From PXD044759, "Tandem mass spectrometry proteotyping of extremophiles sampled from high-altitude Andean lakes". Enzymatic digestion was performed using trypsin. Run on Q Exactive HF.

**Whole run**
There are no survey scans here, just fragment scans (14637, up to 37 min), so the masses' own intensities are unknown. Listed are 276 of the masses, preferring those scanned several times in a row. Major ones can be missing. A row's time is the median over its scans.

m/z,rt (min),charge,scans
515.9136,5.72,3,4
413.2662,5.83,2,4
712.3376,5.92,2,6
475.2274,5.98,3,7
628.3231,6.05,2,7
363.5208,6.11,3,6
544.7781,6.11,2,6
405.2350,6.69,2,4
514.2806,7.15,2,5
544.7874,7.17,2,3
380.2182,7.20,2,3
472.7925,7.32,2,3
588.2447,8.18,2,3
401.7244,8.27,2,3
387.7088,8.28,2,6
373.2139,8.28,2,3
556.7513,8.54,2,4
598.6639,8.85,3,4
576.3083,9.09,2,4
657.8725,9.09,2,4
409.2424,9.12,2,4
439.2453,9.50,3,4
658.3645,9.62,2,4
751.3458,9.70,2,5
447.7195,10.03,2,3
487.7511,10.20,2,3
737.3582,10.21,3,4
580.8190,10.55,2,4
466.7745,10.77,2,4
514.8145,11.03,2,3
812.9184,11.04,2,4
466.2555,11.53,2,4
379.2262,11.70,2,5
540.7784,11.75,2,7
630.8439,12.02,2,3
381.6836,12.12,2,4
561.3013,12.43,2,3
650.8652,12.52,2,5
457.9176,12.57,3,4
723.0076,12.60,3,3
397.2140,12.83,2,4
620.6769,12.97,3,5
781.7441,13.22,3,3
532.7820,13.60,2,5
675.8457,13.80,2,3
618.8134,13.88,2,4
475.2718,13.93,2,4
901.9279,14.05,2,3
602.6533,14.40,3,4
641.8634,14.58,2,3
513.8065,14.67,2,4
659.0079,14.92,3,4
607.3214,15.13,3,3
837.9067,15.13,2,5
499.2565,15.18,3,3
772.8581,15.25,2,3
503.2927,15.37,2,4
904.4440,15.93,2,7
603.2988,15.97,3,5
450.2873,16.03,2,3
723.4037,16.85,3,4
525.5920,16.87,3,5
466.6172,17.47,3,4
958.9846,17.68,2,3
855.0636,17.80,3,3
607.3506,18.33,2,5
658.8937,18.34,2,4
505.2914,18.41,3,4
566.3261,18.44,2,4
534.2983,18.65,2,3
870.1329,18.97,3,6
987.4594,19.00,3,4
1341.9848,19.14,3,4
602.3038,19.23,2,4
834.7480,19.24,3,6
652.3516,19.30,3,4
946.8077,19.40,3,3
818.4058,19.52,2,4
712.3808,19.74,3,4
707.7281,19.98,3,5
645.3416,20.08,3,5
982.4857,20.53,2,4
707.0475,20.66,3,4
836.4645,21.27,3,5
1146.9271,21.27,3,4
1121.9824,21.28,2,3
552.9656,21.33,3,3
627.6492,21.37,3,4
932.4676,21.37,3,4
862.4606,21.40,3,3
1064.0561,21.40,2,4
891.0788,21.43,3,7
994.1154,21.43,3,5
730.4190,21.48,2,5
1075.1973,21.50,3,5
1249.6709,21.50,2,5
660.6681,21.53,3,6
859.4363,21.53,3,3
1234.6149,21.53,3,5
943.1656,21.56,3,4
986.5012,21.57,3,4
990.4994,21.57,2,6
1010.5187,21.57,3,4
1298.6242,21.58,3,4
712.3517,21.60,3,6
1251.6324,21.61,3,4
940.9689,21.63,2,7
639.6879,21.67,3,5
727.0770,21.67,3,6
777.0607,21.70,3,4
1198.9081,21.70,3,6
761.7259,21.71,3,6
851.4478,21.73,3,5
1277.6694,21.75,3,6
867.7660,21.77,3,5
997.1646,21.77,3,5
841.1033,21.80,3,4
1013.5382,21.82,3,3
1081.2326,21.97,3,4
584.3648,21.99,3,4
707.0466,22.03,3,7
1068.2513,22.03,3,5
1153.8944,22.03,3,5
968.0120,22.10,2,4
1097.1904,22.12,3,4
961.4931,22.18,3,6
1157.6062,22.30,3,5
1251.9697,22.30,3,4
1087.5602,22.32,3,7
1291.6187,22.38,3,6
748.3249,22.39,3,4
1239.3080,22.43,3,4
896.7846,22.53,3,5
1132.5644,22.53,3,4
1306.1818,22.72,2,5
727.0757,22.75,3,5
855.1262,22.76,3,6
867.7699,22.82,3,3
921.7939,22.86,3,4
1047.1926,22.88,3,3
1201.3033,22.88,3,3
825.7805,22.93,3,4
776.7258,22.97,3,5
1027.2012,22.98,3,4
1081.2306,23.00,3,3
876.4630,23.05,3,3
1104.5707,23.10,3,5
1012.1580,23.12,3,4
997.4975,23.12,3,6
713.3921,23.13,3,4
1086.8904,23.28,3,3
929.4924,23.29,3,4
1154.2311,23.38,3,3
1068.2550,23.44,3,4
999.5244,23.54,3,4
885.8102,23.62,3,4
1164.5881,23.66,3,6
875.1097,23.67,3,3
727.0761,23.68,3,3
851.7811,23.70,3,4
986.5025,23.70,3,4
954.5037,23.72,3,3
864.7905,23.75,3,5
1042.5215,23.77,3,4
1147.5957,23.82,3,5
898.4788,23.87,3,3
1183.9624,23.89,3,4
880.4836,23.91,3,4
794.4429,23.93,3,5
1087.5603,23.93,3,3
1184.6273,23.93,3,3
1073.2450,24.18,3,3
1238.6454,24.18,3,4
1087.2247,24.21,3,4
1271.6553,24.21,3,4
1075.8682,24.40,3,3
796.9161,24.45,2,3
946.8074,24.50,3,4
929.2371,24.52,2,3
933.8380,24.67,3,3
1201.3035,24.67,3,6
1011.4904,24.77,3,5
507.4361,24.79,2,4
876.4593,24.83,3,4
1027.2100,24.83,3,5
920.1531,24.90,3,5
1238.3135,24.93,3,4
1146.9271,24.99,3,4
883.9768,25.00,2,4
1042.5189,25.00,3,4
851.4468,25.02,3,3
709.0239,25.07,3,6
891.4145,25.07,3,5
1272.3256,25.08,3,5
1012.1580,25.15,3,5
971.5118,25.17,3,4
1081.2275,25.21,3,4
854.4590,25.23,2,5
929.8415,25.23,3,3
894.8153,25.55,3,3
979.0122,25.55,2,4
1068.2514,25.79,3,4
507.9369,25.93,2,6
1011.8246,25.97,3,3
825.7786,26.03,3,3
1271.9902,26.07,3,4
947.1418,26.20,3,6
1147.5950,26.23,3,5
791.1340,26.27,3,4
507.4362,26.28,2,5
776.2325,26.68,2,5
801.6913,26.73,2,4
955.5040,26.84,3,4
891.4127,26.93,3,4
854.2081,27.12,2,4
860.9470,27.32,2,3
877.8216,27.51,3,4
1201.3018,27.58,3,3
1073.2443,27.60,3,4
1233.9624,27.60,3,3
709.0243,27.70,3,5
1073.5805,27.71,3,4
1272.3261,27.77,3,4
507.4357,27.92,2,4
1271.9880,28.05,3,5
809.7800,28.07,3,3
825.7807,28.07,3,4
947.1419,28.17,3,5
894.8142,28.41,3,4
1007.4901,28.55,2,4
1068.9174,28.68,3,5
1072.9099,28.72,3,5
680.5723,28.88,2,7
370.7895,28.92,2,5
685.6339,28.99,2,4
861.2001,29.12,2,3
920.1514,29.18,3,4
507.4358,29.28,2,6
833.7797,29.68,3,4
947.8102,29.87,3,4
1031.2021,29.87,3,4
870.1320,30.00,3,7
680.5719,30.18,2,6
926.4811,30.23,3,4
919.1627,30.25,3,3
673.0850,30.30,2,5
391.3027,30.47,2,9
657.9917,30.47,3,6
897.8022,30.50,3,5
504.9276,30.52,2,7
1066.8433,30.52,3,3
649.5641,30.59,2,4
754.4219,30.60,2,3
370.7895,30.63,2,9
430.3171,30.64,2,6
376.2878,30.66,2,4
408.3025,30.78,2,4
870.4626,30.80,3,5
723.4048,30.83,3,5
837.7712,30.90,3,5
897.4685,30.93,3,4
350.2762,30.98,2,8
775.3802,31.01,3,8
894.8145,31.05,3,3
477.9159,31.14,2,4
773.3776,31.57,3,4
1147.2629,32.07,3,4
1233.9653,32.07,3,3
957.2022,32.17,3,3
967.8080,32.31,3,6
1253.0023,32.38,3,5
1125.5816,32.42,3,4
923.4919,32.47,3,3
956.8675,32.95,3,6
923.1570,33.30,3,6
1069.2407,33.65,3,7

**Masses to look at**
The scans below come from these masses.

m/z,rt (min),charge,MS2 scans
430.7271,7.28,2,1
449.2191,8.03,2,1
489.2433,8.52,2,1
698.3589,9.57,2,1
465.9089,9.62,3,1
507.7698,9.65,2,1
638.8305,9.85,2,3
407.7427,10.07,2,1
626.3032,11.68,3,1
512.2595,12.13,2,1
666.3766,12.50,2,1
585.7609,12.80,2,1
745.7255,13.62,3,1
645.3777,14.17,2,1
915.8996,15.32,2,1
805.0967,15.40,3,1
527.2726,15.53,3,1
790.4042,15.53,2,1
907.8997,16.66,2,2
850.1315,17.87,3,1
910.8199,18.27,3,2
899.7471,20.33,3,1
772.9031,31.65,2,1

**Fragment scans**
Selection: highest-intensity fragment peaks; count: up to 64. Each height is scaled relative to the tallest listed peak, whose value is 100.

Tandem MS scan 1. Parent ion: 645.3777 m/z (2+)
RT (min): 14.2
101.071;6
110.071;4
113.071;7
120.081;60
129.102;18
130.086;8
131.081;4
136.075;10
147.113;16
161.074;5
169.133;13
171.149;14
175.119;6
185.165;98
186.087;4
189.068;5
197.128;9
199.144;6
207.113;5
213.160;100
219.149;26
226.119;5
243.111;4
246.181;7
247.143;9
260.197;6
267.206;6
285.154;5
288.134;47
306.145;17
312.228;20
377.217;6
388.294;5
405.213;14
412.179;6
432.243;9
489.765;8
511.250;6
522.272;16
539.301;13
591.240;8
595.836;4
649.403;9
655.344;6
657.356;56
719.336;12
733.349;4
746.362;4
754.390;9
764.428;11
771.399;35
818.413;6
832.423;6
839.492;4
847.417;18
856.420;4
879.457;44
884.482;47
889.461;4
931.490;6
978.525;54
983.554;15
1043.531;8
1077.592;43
Fragment matches: 213.160 [b2], 185.165 [a2], 120.081 [F immonium], 978.525 [y8], 879.457 [y7], 1077.592 [y9], 312.228 [b3], 129.102 [y1-H2O], 147.113 [y1], 171.149 [int VV-CO], 539.301 [y9++], 764.428 [y6], 130.086 [y1-NH3], 489.765 [y8++], 260.197 [y2], 199.144 [int VV], 388.294 [y3]
Proposed sequence: VLVVDNDFKLK
ID confidence: 98%
Other possibilities: none

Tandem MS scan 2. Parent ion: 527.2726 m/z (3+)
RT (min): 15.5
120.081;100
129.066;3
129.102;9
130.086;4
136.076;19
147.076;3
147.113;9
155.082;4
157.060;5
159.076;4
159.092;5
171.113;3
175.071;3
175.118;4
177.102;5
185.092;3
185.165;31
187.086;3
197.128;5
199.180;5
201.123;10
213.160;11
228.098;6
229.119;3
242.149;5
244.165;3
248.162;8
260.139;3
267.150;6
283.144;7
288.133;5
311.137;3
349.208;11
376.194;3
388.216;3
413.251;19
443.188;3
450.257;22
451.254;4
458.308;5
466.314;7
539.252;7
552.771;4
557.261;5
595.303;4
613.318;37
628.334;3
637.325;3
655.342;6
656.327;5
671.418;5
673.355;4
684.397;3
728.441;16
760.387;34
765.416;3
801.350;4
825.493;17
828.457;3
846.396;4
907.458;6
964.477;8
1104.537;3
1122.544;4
Fragment matches: 120.081 [F immonium], 613.318 [y5], 760.387 [y6], 185.165 [a2], 450.257 [y4], 136.076 [Y immonium], 349.208 [y3], 213.160 [b2], 129.102 [y1-H2O], 147.113 [y1], 964.477 [y8], 248.162 [y2], 283.144 [int FY-CO], 907.458 [y7], 655.342 [b8-H2O], 157.060 [int SS-H2O], 1122.544 [y10], 130.086 [y1-NH3], 159.076 [int SA], 595.303 [y5-H2O], 552.771 [y10-H2O++], 673.355 [b8], 147.076 [int SS-CO], 311.137 [int FY], 129.066 [int AG], 175.071 [int SS], 1104.537 [y10-H2O]
Proposed sequence: LVSSAGTGFFYTTTK
ID confidence: 99%
Other possibilities: none

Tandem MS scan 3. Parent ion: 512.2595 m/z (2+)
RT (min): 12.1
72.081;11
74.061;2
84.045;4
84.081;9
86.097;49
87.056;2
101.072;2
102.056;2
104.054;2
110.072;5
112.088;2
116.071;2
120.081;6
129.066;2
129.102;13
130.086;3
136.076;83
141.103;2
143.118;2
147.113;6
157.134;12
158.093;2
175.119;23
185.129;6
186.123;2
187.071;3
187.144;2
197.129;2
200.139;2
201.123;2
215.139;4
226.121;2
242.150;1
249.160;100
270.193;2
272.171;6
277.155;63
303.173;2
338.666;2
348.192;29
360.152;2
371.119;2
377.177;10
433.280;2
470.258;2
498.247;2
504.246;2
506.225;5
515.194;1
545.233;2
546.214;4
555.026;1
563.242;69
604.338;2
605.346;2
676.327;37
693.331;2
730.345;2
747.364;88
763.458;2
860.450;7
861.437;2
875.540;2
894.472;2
Fragment matches: 249.160 [a2], 747.364 [y7], 136.076 [Y immonium], 563.242 [y5], 277.155 [b2], 86.097 [L/I immonium], 676.327 [y6], 348.192 [b3], 175.119 [y1], 157.134 [int LA-CO], 377.177 [y3], 860.450 [y8], 185.129 [int LA], 506.225 [y4], 84.045 [E-H2O immonium], 546.214 [y5-NH3], 187.071 [int GE], 360.152 [y3-NH3], 338.666 [y6++], 112.088 [R-NH3 immonium], 545.233 [y5-H2O], 158.093 [y1-NH3], 102.056 [E immonium], 242.150 [int AIG]
Proposed sequence: YLAIGESDR
ID confidence: 50%
Other possibilities: YIAIGESDR, probability 50%
Leucine and isoleucine cannot be told apart here.

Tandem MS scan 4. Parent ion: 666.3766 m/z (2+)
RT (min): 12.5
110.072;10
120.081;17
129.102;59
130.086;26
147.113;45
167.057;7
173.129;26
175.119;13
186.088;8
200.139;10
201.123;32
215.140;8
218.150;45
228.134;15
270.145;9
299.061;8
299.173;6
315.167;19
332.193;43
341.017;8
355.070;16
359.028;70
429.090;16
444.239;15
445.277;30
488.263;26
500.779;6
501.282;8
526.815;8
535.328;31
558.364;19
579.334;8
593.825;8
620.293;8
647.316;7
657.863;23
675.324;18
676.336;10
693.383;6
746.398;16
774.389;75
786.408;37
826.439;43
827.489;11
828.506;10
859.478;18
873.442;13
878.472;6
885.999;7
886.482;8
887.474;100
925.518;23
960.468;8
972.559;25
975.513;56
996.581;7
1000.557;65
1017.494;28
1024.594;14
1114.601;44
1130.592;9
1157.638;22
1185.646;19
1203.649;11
Fragment matches: 887.474 [b8], 774.389 [b7], 1000.557 [b9], 129.102 [y1-H2O], 218.150 [y2], 147.113 [y1], 1114.601 [b10], 332.193 [y3], 201.123 [y2-NH3], 535.328 [y10++], 445.277 [y4], 130.086 [y1-NH3], 972.559 [a9], 657.863 [p-NH3++], 1157.638 [a11], 315.167 [y3-NH3], 558.364 [y5], 1185.646 [b11], 859.478 [a8], 675.324 [b6], 120.081 [F immonium], 746.398 [a7], 444.239 [b8++], 228.134 [int LN], 200.139 [y2-H2O], 526.815 [y10-NH3++], 186.088 [int NA], 501.282 [b9++ 13C], 500.779 [b9++], 299.173 [int LNA]
Proposed sequence: FDRNAAVLLNAK
ID confidence: 95%
Other possibilities: none

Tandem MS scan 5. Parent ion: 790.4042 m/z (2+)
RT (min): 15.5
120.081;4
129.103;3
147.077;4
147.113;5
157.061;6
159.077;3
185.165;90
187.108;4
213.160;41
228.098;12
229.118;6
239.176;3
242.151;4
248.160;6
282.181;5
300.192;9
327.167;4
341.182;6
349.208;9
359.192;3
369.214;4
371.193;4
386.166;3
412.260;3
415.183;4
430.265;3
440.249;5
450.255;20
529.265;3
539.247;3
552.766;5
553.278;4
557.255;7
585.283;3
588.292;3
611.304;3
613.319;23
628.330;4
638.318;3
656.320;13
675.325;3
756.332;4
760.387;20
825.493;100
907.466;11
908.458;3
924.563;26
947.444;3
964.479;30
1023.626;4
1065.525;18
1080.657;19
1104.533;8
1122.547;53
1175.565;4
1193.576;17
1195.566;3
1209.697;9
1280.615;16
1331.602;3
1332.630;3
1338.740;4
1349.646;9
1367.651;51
Same neutral mass as scan 2, in a different charge state and at about the same time. Recurring here: that scan's y1, y2, y3, y4, y5, y6, y8 and y10.
Fragment matches: 185.165 [a2], 1122.547 [y10], 1367.651 [y13], 213.160 [b2], 964.479 [y8], 613.319 [y5], 760.387 [y6], 450.255 [y4], 1065.525 [y9], 1193.576 [y11], 1280.615 [y12], 300.192 [b3], 349.208 [y3], 1349.646 [y13-H2O], 1104.533 [y10-H2O], 248.160 [y2], 147.113 [y1], 440.249 [b5-H2O], 282.181 [b3-H2O], 552.766 [y10-H2O++], 1175.565 [y11-H2O], 187.108 [int VS], 120.081 [F immonium], 369.214 [b4-H2O], 129.103 [y1-H2O], 675.325 [y13-H2O++], 159.077 [int SA], 947.444 [y8-NH3], 588.292 [y11-H2O++]
Proposed sequence: LVSSAGTGFFYTTTK
ID confidence: 99%
Other possibilities: none

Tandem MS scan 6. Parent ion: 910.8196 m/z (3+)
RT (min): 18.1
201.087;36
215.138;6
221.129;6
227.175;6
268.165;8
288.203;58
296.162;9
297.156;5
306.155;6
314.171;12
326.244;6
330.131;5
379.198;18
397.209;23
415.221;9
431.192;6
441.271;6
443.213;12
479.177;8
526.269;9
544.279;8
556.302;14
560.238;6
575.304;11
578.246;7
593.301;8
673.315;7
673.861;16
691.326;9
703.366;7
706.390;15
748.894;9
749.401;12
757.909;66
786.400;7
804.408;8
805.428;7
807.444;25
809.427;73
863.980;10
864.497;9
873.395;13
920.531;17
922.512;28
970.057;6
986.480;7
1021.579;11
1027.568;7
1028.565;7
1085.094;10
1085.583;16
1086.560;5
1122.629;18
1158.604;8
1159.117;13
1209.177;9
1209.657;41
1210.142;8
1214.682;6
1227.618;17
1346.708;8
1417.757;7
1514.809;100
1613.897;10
Fragment matches: 1514.809 [y14], 809.427 [y7], 757.909 [y14++], 288.203 [y2], 1209.657 [y11], 201.087 [b2], 922.512 [y8], 807.444 [y15++], 397.209 [b4-H2O], 1122.629 [y10], 920.531 [y17++], 673.861 [y12++], 873.395 [b8-H2O], 749.401 [y14-NH3++], 443.213 [int DDVL], 314.171 [b3], 1021.579 [y9], 863.980 [y16++], 1613.897 [y15], 1085.094 [y20++], 748.894 [y14-H2O++], 415.221 [b4], 296.162 [b3-H2O], 479.177 [int TFDD], 1346.708 [y12], 1158.604 [y21++], 268.165 [int VPA], 593.301 [int PAHSTV], 544.279 [b5-H2O], 1027.568 [y19++], 986.480 [b9-H2O], 1417.757 [y13], 326.244 [int VLL], 215.138 [int LT], 227.175 [int LL], 441.271 [int DVLL], 306.155 [int PAH], 970.057 [y18++], 330.131 [int DDV]
Proposed sequence: EALTFDDVLLVPAHSTVLPHTADLR
ID confidence: 50%
Other possibilities: EAITFDDVLLVPAHSTVLPHTADLR, probability 50%
Leucine and isoleucine cannot be told apart here.

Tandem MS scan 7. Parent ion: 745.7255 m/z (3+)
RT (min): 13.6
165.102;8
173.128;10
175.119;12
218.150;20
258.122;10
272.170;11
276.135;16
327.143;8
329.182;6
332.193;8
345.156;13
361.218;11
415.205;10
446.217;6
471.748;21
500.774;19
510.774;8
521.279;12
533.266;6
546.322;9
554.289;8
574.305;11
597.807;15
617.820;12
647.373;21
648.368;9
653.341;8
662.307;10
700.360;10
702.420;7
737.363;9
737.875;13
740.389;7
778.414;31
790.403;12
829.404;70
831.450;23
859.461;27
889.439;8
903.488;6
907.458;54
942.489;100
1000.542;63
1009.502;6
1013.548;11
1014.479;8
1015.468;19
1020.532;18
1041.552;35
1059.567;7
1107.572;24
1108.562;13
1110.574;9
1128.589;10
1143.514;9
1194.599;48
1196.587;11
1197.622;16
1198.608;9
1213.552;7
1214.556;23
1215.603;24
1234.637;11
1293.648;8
Fragment matches: 942.489 [b8], 829.404 [b7], 907.458 [y8], 1194.599 [y11], 1041.552 [b9], 778.414 [y7], 1107.572 [y10], 1215.603 [b11], 647.373 [y6], 471.748 [b8++], 218.150 [y2], 1020.532 [y9], 1197.622 [b11-H2O], 597.807 [y11++], 521.279 [b9++], 700.360 [b6], 415.205 [b7++], 1128.589 [b10], 1198.608 [b11-NH3], 1110.574 [b10-H2O], 546.322 [y5], 889.439 [y8-H2O], 554.289 [y10++], 510.774 [y9++], 329.182 [y3-H2O], 1009.502 [b18++]
Proposed sequence: VVRSEEELVSSIEMTKAEAK
ID confidence: 99%
Other possibilities: none

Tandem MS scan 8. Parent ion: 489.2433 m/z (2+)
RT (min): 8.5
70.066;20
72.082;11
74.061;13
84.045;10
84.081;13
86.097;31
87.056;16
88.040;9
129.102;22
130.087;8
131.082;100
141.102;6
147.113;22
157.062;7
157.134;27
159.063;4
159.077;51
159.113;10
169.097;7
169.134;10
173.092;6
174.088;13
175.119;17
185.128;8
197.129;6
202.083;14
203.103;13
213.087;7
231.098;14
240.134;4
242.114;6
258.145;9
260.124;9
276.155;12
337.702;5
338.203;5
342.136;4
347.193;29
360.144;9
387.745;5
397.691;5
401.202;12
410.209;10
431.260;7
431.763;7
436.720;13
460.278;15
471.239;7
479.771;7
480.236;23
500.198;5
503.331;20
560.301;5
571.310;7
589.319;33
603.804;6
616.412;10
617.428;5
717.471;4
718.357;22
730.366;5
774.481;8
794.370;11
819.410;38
Fragment matches: 131.082 [a2], 159.077 [b2], 819.410 [y7], 589.319 [y5], 86.097 [L/I immonium], 347.193 [y3], 157.134 [int IA-CO], 480.236 [p-H2O++], 718.357 [y6], 147.113 [y1], 129.102 [y1-H2O], 460.278 [y4], 231.098 [int TE], 203.103 [int TE-CO], 436.720 [y8-H2O++], 74.061 [T immonium], 84.081 [K-NH3 immonium], 401.202 [y7-H2O++], 276.155 [y2], 84.045 [E-H2O immonium], 410.209 [y7++], 360.144 [int TEE], 258.145 [y2-H2O], 260.124 [b3], 130.087 [y1-NH3], 185.128 [int IA], 571.310 [y5-H2O], 213.087 [int TE-H2O], 173.092 [int AT], 242.114 [b3-H2O], 500.198 [b5-H2O]
Proposed sequence: SATEEIAEK
ID confidence: 99%
Other possibilities: none

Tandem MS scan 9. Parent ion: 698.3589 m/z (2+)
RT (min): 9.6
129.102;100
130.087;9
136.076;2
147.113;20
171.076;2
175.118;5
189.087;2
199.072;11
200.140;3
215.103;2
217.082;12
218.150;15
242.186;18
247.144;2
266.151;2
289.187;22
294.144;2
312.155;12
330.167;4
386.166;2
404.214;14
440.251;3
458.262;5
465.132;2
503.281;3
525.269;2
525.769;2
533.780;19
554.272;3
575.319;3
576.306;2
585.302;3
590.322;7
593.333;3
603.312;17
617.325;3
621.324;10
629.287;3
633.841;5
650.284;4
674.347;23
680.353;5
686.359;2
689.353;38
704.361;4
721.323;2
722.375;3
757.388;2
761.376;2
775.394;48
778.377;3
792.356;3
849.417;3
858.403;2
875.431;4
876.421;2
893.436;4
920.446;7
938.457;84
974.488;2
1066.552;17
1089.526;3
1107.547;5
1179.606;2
Fragment matches: 129.102 [y1-H2O], 938.457 [y9], 775.394 [y8], 689.353 [p-H2O++], 674.347 [y7], 289.187 [y3], 147.113 [y1], 533.780 [y10++], 242.186 [int LK], 1066.552 [y10], 603.312 [b5-H2O], 218.150 [y2], 404.214 [y4], 217.082 [b2], 312.155 [b3-H2O], 199.072 [b2-H2O], 621.324 [b5], 130.087 [y1-NH3], 590.322 [y11++], 920.446 [y9-H2O], 633.841 [y12++], 458.262 [b4], 893.436 [b8], 330.167 [b3], 704.361 [b6-H2O], 875.431 [b8-H2O], 554.272 [b10++], 593.333 [a5], 200.140 [y2-H2O], 440.251 [b4-H2O], 503.281 [y5], 617.325 [y6], 1089.526 [b10-H2O], 722.375 [b6], 525.769 [y10-NH3++ 13C], 215.103 [int VD], 386.166 [int GNVD], 525.269 [y10-NH3++], 757.388 [y8-H2O], 761.376 [b7-H2O], 974.488 [b9-H2O], 189.087 [a2], 136.076 [Y immonium]
Proposed sequence: ESLKYTGNVDAAK
ID confidence: 99%
Other possibilities: none

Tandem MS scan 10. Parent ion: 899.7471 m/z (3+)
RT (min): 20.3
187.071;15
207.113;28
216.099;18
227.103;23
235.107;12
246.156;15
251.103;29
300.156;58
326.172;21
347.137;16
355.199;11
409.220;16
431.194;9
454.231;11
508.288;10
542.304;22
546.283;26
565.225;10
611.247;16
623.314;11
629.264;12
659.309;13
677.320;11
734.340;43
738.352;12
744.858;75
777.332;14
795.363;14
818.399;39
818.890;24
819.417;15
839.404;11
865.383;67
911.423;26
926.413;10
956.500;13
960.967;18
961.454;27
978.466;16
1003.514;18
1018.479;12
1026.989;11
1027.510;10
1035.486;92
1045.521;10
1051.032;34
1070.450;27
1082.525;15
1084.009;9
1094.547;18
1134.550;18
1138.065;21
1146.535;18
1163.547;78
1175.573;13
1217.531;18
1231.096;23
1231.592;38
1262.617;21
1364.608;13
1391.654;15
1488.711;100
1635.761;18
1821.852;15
Fragment matches: 1488.711 [y13], 1035.486 [y9], 1163.547 [y10], 744.858 [y13++], 865.383 [y7], 300.156 [b3], 734.340 [y6], 818.399 [y14++], 207.113 [int YA-CO], 546.283 [y4], 911.423 [y16++], 227.103 [int PE], 1262.617 [y11], 326.172 [int PEV], 216.099 [int TN], 960.967 [y17++], 1635.761 [y14], 1217.531 [b22-H2O++], 978.466 [y8], 347.137 [int MTN], 409.220 [y3], 187.071 [b2], 1391.654 [y12], 1821.852 [y16], 246.156 [y2], 777.332 [b7], 629.264 [b6-NH3], 235.107 [int YA], 677.320 [y5], 454.231 [int PEVQ], 431.194 [b4]
Proposed sequence: ADLMTNMVGEFPEVQGIMGMHYAR
ID confidence: 99%
Other possibilities: none

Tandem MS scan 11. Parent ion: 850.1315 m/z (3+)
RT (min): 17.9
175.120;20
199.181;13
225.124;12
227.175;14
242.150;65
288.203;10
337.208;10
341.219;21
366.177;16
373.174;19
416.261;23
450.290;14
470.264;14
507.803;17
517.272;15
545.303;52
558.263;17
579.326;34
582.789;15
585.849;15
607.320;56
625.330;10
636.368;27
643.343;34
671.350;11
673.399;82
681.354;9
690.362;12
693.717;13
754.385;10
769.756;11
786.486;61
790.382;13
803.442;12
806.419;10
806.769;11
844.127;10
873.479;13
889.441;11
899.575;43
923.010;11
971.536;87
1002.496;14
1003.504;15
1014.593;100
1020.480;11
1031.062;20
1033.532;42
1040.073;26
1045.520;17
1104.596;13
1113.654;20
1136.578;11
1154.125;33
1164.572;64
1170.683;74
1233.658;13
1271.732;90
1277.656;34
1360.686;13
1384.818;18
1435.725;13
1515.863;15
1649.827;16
Fragment matches: 1014.593 [y8], 1271.732 [y11], 971.536 [y17++], 673.399 [y5], 1170.683 [y10], 242.150 [b2], 1164.572 [b10], 786.486 [y6], 607.320 [b5], 545.303 [y4], 899.575 [y7], 1033.532 [b9], 1277.656 [b11], 579.326 [a5], 1154.125 [y20++], 636.368 [y11++], 1040.073 [y18++], 416.261 [y3], 341.219 [b3], 1113.654 [y9], 1031.062 [y18-H2O++], 175.120 [y1], 373.174 [int TGVD], 1384.818 [y12], 507.803 [y8++], 558.263 [int PVTEM], 366.177 [int VEH], 1649.827 [b15], 585.849 [y10++], 517.272 [b9++], 1515.863 [y13], 582.789 [b10++], 470.264 [b4], 227.175 [int LI], 450.290 [y7++], 1435.725 [b13], 1360.686 [b12-H2O], 1104.596 [y19++], 873.479 [y15++], 199.181 [int LI-CO], 803.442 [b7], 225.124 [b2-NH3], 769.756 [y20+++], 923.010 [y16++], 1136.578 [a10], 844.127 [p-H2O+++], 288.203 [y2], 337.208 [y5++]
Proposed sequence: IQVEHPVTEMITGVDLIKEQLR
ID confidence: 99%
Other possibilities: none

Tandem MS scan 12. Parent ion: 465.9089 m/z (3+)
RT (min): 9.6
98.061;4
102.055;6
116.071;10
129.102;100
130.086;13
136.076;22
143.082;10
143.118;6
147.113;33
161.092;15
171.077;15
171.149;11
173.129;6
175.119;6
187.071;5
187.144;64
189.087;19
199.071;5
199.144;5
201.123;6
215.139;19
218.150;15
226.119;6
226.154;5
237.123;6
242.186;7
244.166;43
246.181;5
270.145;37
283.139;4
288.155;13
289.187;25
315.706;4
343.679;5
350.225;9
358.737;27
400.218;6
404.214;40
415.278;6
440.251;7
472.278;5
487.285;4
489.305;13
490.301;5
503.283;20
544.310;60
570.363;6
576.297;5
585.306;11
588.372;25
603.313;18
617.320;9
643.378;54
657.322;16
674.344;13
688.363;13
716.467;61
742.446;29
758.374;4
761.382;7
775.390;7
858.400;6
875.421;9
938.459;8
Same neutral mass as scan 9, at another charge and at about the same time. The peaks in common include scan 9's y2, y3, y4, y5, y6, y7, y8 and y9.
Fragment matches: 129.102 [y1-H2O], 404.214 [y4], 147.113 [y1], 289.187 [y3], 136.076 [Y immonium], 503.283 [y5], 189.087 [a2], 603.313 [b5-H2O], 657.322 [y7-NH3], 218.150 [y2], 130.086 [y1-NH3], 674.344 [y7], 875.421 [b8-H2O], 617.320 [y6], 938.459 [y9], 440.251 [b4-H2O], 761.382 [b7-H2O], 775.390 [y8], 102.055 [a1], 201.123 [y2-NH3], 199.071 [b2-H2O], 758.374 [y8-NH3]
Proposed sequence: ESLKYTGNVDAAK
ID confidence: 99%
Other possibilities: none

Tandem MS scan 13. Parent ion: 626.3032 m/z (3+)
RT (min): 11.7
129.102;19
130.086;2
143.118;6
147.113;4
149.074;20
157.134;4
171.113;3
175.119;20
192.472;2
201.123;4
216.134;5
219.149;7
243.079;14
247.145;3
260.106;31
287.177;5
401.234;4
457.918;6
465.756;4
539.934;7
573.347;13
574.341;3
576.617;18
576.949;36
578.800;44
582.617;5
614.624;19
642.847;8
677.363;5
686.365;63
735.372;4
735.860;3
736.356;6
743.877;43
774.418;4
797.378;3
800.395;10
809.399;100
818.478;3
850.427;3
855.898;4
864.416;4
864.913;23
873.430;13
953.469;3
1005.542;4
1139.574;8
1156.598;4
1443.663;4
Fragment matches: 809.399 [y13++], 686.365 [y11++], 578.800 [y9++], 743.877 [y12++], 260.106 [b2], 864.913 [y14-NH3++], 175.119 [y1], 243.079 [b2-NH3], 573.347 [y4], 873.430 [y14++], 800.395 [y13-H2O++], 1139.574 [y9-NH3], 642.847 [y10++], 539.934 [y13+++], 216.134 [int SK], 582.617 [y14+++], 677.363 [y11-H2O++], 287.177 [y4++], 465.756 [y7++], 401.234 [y6++], 864.416 [y14-H2O++], 1156.598 [y9], 735.372 [y12-NH3++]
Proposed sequence: MQMDSKPEELDRLER
ID confidence: 99%
Other possibilities: none

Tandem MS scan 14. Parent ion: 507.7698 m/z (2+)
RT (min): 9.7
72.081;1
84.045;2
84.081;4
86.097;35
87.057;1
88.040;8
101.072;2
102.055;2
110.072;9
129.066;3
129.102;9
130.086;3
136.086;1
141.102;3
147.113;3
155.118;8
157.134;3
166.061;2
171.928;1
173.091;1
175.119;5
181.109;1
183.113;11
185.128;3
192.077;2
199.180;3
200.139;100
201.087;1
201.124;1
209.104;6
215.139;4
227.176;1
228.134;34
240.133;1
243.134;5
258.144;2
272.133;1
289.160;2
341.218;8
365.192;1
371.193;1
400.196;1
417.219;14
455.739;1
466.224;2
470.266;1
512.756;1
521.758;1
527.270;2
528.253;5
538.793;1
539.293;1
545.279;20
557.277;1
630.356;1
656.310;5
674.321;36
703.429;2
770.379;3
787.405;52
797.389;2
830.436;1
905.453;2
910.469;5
Fragment matches: 200.139 [a2], 787.405 [y7], 674.321 [y6], 86.097 [L/I immonium], 228.134 [b2], 545.279 [y5], 417.219 [y4], 341.218 [b3], 528.253 [y5-NH3], 656.310 [y6-H2O], 175.119 [y1], 243.134 [int IE], 215.139 [int IE-CO], 770.379 [y7-NH3], 129.066 [int GA], 199.180 [int II-CO], 102.055 [E immonium], 84.045 [E-H2O immonium], 101.072 [Q immonium], 289.160 [y2], 87.057 [a1], 400.196 [y4-NH3], 272.133 [y2-NH3], 470.266 [b4], 371.193 [int IEQ], 227.176 [int II]
Proposed sequence: NIIEQGANR
ID confidence: 99%
Other possibilities: none

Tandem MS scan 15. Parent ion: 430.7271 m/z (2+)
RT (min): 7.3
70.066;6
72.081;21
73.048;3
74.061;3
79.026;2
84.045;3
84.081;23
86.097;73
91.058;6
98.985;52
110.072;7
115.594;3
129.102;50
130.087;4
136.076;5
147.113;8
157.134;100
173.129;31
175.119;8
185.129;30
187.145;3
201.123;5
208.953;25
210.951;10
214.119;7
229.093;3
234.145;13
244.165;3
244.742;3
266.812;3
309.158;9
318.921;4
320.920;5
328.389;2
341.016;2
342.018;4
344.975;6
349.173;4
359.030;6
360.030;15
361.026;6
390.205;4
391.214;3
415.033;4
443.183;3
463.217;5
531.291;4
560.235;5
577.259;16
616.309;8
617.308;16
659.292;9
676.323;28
Fragment matches: 157.134 [a2], 86.097 [L/I immonium], 129.102 [y1-H2O], 185.129 [b2], 676.323 [y6], 84.081 [K-NH3 immonium], 72.081 [V immonium], 577.259 [y5], 234.145 [y2], 147.113 [y1], 214.119 [int VN], 463.217 [y4], 560.235 [y5-NH3], 130.087 [y1-NH3], 349.173 [y3], 229.093 [int NN]
Proposed sequence: AIVNNDSK
ID confidence: 95%
Other possibilities: none

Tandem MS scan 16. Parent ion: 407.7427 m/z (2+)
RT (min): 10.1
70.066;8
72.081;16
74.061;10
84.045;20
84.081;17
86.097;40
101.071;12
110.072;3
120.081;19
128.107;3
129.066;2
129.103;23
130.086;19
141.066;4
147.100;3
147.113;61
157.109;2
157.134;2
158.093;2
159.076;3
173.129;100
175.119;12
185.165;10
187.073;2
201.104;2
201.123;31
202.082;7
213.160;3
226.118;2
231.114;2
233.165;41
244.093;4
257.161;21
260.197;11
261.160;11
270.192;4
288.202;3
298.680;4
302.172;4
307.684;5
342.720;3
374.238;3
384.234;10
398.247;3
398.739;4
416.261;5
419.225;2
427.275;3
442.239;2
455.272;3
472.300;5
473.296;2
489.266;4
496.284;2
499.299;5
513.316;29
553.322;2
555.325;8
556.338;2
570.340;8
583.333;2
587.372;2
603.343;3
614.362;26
Fragment matches: 173.129 [a2], 86.097 [L/I immonium], 201.123 [b2], 513.316 [y4], 614.362 [y5], 257.161 [y4++], 84.045 [Q-NH3 immonium], 72.081 [V immonium], 101.071 [Q immonium], 175.119 [y1], 74.061 [a1], 70.066 [P immonium], 416.261 [y3], 307.684 [y5++], 298.680 [y5-H2O++], 398.739 [p-H2O++], 302.172 [b3], 270.192 [y2-H2O], 288.202 [y2], 496.284 [y4-NH3], 226.118 [int PQ], 158.093 [y1-NH3], 157.109 [y1-H2O]
Proposed sequence: TVTPQLR
ID confidence: 90%
Other possibilities: none

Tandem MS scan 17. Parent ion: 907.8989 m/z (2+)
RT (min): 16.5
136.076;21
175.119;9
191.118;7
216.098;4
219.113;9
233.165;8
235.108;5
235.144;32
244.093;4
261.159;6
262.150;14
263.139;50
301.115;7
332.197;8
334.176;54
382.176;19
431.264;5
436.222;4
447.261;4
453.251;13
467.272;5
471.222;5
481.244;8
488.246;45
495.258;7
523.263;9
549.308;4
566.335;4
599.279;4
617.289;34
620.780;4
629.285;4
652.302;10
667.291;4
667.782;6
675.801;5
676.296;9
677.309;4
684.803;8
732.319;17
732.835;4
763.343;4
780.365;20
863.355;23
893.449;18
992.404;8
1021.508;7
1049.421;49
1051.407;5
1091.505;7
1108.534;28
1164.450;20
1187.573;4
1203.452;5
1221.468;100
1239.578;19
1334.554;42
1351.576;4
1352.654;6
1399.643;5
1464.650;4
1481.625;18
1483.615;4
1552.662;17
Fragment matches: 1221.468 [y11], 334.176 [b3], 263.139 [b2], 1049.421 [y9], 488.246 [y4], 1334.554 [y12], 617.289 [y5], 235.144 [a2], 863.355 [y7], 136.076 [Y immonium], 1164.450 [y10], 382.176 [int YAF], 1481.625 [y13], 732.319 [y6], 1552.662 [y14], 262.150 [y2], 453.251 [a4], 219.113 [int AF], 175.119 [y1], 332.197 [int AFL], 481.244 [b4], 992.404 [y8], 233.165 [int FL-CO], 191.118 [int AF-CO], 495.258 [int YAFL], 667.782 [y12++], 261.159 [int FL], 235.108 [int YA], 471.222 [y4-NH3], 1203.452 [y11-H2O], 599.279 [y5-H2O]
Proposed sequence: VYAFLGDGEMDEPESR
ID confidence: 99%
Other possibilities: none

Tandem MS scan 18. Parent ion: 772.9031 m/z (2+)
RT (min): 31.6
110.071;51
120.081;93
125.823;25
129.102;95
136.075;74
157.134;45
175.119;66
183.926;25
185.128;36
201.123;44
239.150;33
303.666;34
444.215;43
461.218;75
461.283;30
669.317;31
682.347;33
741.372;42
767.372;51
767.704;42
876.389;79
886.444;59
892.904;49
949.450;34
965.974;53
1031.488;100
Fragment matches: nothing assigned
Proposed sequence: no reliable match

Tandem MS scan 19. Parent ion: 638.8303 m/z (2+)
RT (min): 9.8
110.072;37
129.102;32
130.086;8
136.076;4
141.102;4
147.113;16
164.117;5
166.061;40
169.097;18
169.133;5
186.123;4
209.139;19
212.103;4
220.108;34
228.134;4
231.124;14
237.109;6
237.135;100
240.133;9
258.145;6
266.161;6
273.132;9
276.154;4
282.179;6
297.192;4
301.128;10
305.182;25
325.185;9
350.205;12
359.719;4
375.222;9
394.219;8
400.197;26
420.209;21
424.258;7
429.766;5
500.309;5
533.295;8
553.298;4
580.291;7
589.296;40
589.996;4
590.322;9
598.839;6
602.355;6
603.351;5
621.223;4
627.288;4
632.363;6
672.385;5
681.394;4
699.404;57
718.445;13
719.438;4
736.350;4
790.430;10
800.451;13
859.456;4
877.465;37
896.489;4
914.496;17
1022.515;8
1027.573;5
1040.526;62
Fragment matches: nothing assigned
Proposed sequence: not identified
A peptide near this m/z would explain some peaks: KHQKPVPALNTPGGIVEK, charge 3, m/z 638.37; its peaks: 147.113 [y1], 266.161 [b2], 276.154 [y2], 375.222 [y3], 394.219 [b3], 602.355 [y6], 699.404 [y7], 800.451 [y8], 914.496 [y9], 1027.573 [y10]

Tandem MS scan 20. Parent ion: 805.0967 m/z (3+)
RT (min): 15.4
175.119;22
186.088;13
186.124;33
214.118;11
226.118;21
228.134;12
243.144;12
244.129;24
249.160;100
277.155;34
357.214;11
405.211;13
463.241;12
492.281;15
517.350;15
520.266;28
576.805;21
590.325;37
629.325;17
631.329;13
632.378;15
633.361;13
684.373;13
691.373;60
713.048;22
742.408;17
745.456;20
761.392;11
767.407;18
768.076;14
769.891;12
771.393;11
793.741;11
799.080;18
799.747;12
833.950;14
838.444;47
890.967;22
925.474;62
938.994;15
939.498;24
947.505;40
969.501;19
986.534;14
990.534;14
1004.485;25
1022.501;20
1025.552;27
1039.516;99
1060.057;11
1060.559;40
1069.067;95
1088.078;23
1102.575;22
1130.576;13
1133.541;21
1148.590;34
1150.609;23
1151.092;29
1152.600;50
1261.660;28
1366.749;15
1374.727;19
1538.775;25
Fragment matches: 249.160 [a2], 1039.516 [y9], 1069.067 [y20++], 925.474 [y8], 691.373 [y6], 1152.600 [y10], 838.444 [y7], 1060.559 [y20-NH3++], 947.505 [y17++], 590.325 [y5], 1148.590 [b11], 277.155 [b2], 186.124 [int KG], 1025.552 [y19++], 1538.775 [y14], 939.498 [y17-NH3++ 13C], 244.129 [int SGV], 1150.609 [y21++], 713.048 [y20+++], 175.119 [y1], 890.967 [y16++], 226.118 [int SGV-H2O], 576.805 [y10++], 1022.501 [y9-NH3], 938.994 [y17-NH3++], 833.950 [y15++], 405.211 [y3], 1130.576 [b11-H2O], 633.361 [b6], 463.241 [y8++], 243.144 [int NK], 769.891 [y14++], 228.134 [int LN], 1060.057 [y20-H2O++], 357.214 [int SGVL]
Proposed sequence: IYSGVLNKGDTILNSFTGKTER
ID confidence: 50%
Other possibilities: IYSGVLNKGDTLLNSFTGKTER, probability 50%
Leucine and isoleucine cannot be told apart here.

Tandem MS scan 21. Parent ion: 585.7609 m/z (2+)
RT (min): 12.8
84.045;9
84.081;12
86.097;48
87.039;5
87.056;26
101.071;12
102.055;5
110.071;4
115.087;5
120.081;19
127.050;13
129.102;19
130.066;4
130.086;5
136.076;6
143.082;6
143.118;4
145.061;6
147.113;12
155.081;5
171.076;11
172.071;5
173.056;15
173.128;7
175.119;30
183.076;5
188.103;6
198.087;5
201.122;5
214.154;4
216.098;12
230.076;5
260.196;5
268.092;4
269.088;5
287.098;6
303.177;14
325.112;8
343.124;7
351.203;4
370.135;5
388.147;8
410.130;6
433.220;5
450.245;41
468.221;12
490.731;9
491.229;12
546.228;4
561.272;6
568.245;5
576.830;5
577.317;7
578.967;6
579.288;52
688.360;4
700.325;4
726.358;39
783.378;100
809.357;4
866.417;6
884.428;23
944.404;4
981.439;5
Fragment matches: 783.378 [y6], 579.288 [y4], 450.245 [y3], 726.358 [y5], 175.119 [y1], 87.056 [N immonium], 884.428 [y7], 120.081 [F immonium], 173.056 [b2], 303.177 [y2], 101.071 [Q immonium], 491.229 [y8-NH3++], 216.098 [int NT], 84.045 [E-H2O immonium], 490.731 [y8-H2O++], 388.147 [b4], 145.061 [a2], 287.098 [b3], 188.103 [int NT-CO], 866.417 [y7-H2O], 561.272 [y4-H2O], 269.088 [b3-H2O], 433.220 [y3-NH3], 370.135 [b4-H2O], 230.076 [int DN], 102.055 [E immonium], 198.087 [int NT-H2O], 981.439 [y8-NH3]
Proposed sequence: GDNTGFEFQR
ID confidence: 99%
Other possibilities: none

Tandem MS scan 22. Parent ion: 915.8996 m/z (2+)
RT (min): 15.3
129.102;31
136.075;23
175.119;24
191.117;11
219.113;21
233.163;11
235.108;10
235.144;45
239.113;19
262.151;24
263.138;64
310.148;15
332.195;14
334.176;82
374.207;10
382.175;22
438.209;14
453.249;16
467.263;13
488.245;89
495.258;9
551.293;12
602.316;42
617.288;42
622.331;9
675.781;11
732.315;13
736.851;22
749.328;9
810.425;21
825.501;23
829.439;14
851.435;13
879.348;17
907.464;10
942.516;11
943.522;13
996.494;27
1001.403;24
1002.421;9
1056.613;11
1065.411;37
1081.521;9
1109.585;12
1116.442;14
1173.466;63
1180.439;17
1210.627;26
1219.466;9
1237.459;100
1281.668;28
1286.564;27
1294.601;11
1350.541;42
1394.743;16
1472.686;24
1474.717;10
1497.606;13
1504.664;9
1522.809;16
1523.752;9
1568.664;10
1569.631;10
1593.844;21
Compared with scan 17, the neutral mass is about 16.00 Da heavier. The peaks in common include scan 17's b2, b3, y1, y2, y4, y5 and y6. Shifted by that mass: that scan's y7 to 879.348, y9 to 1065.411, y10 to 1180.439, y11 to 1237.459, y12 to 1350.541.
Fragment matches: 1237.459 [y11], 488.245 [y4], 334.176 [b3], 263.138 [b2], 1173.466 [y11-CH4SO], 235.144 [a2], 617.288 [y5], 1350.541 [y12], 1065.411 [y9], 262.151 [y2], 175.119 [y1], 136.075 [Y immonium], 382.175 [int YAF], 219.113 [int AF], 1180.439 [y10], 879.348 [y7], 332.195 [int AFL], 1116.442 [y10-CH4SO], 1497.606 [y13], 732.315 [y6], 191.117 [int AF-CO], 675.781 [y12++], 235.108 [int YA], 1568.664 [y14], 1569.631 [b14], 495.258 [int YAFL]
Proposed sequence: VYAFLGDGEM[Oxidation]DEPESR
ID confidence: 99%
Other possibilities: none

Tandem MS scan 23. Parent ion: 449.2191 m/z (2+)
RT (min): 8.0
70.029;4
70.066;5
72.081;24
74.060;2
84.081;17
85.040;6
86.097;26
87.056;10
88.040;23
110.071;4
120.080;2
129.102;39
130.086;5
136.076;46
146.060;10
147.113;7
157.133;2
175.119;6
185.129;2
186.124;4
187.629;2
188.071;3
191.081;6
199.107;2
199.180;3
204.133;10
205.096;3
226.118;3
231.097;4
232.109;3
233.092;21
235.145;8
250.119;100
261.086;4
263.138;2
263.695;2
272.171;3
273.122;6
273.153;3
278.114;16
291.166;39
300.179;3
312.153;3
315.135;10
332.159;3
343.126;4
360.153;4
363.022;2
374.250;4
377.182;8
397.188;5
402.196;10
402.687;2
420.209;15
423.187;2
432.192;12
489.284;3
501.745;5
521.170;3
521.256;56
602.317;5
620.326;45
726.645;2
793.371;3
Fragment matches: 250.119 [a2], 521.256 [y5], 136.076 [Y immonium], 620.326 [y6], 129.102 [y1-H2O], 291.166 [y3], 72.081 [V immonium], 84.081 [K-NH3 immonium], 278.114 [b2], 420.209 [y4], 87.056 [a1], 204.133 [y2], 402.196 [y4-H2O], 377.182 [b3], 235.145 [int YV-CO], 147.113 [y1], 130.086 [y1-NH3], 602.317 [y6-H2O], 360.153 [b3-NH3], 261.086 [b2-NH3], 186.124 [y2-H2O], 231.097 [int TE], 273.153 [y3-H2O], 263.138 [int YV], 74.060 [T immonium]
Proposed sequence: NYVTESGK
ID confidence: 99%
Other possibilities: none

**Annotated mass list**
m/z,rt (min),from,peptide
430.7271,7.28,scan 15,AIVNNDSK
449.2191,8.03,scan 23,NYVTESGK
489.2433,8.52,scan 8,SATEEIAEK
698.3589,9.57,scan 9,ESLKYTGNVDAAK
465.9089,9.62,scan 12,ESLKYTGNVDAAK
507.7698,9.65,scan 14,NIIEQGANR
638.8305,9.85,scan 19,unknown
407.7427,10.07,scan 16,TVTPQLR
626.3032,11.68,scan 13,MQMDSKPEELDRLER
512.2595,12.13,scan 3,YLAIGESDR (I or L uncertain)
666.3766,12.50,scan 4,FDRNAAVLLNAK
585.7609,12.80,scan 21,GDNTGFEFQR
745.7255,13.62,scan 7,VVRSEEELVSSIEMTKAEAK
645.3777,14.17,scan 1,VLVVDNDFKLK
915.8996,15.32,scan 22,VYAFLGDGEM[Oxidation]DEPESR
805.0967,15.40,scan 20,IYSGVLNKGDTILNSFTGKTER (I or L uncertain)
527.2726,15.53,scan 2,LVSSAGTGFFYTTTK
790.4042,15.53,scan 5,LVSSAGTGFFYTTTK
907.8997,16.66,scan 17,VYAFLGDGEMDEPESR
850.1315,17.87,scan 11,IQVEHPVTEMITGVDLIKEQLR
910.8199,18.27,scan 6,EALTFDDVLLVPAHSTVLPHTADLR (I or L uncertain)
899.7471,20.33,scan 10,ADLMTNMVGEFPEVQGIMGMHYAR
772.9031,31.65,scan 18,unknown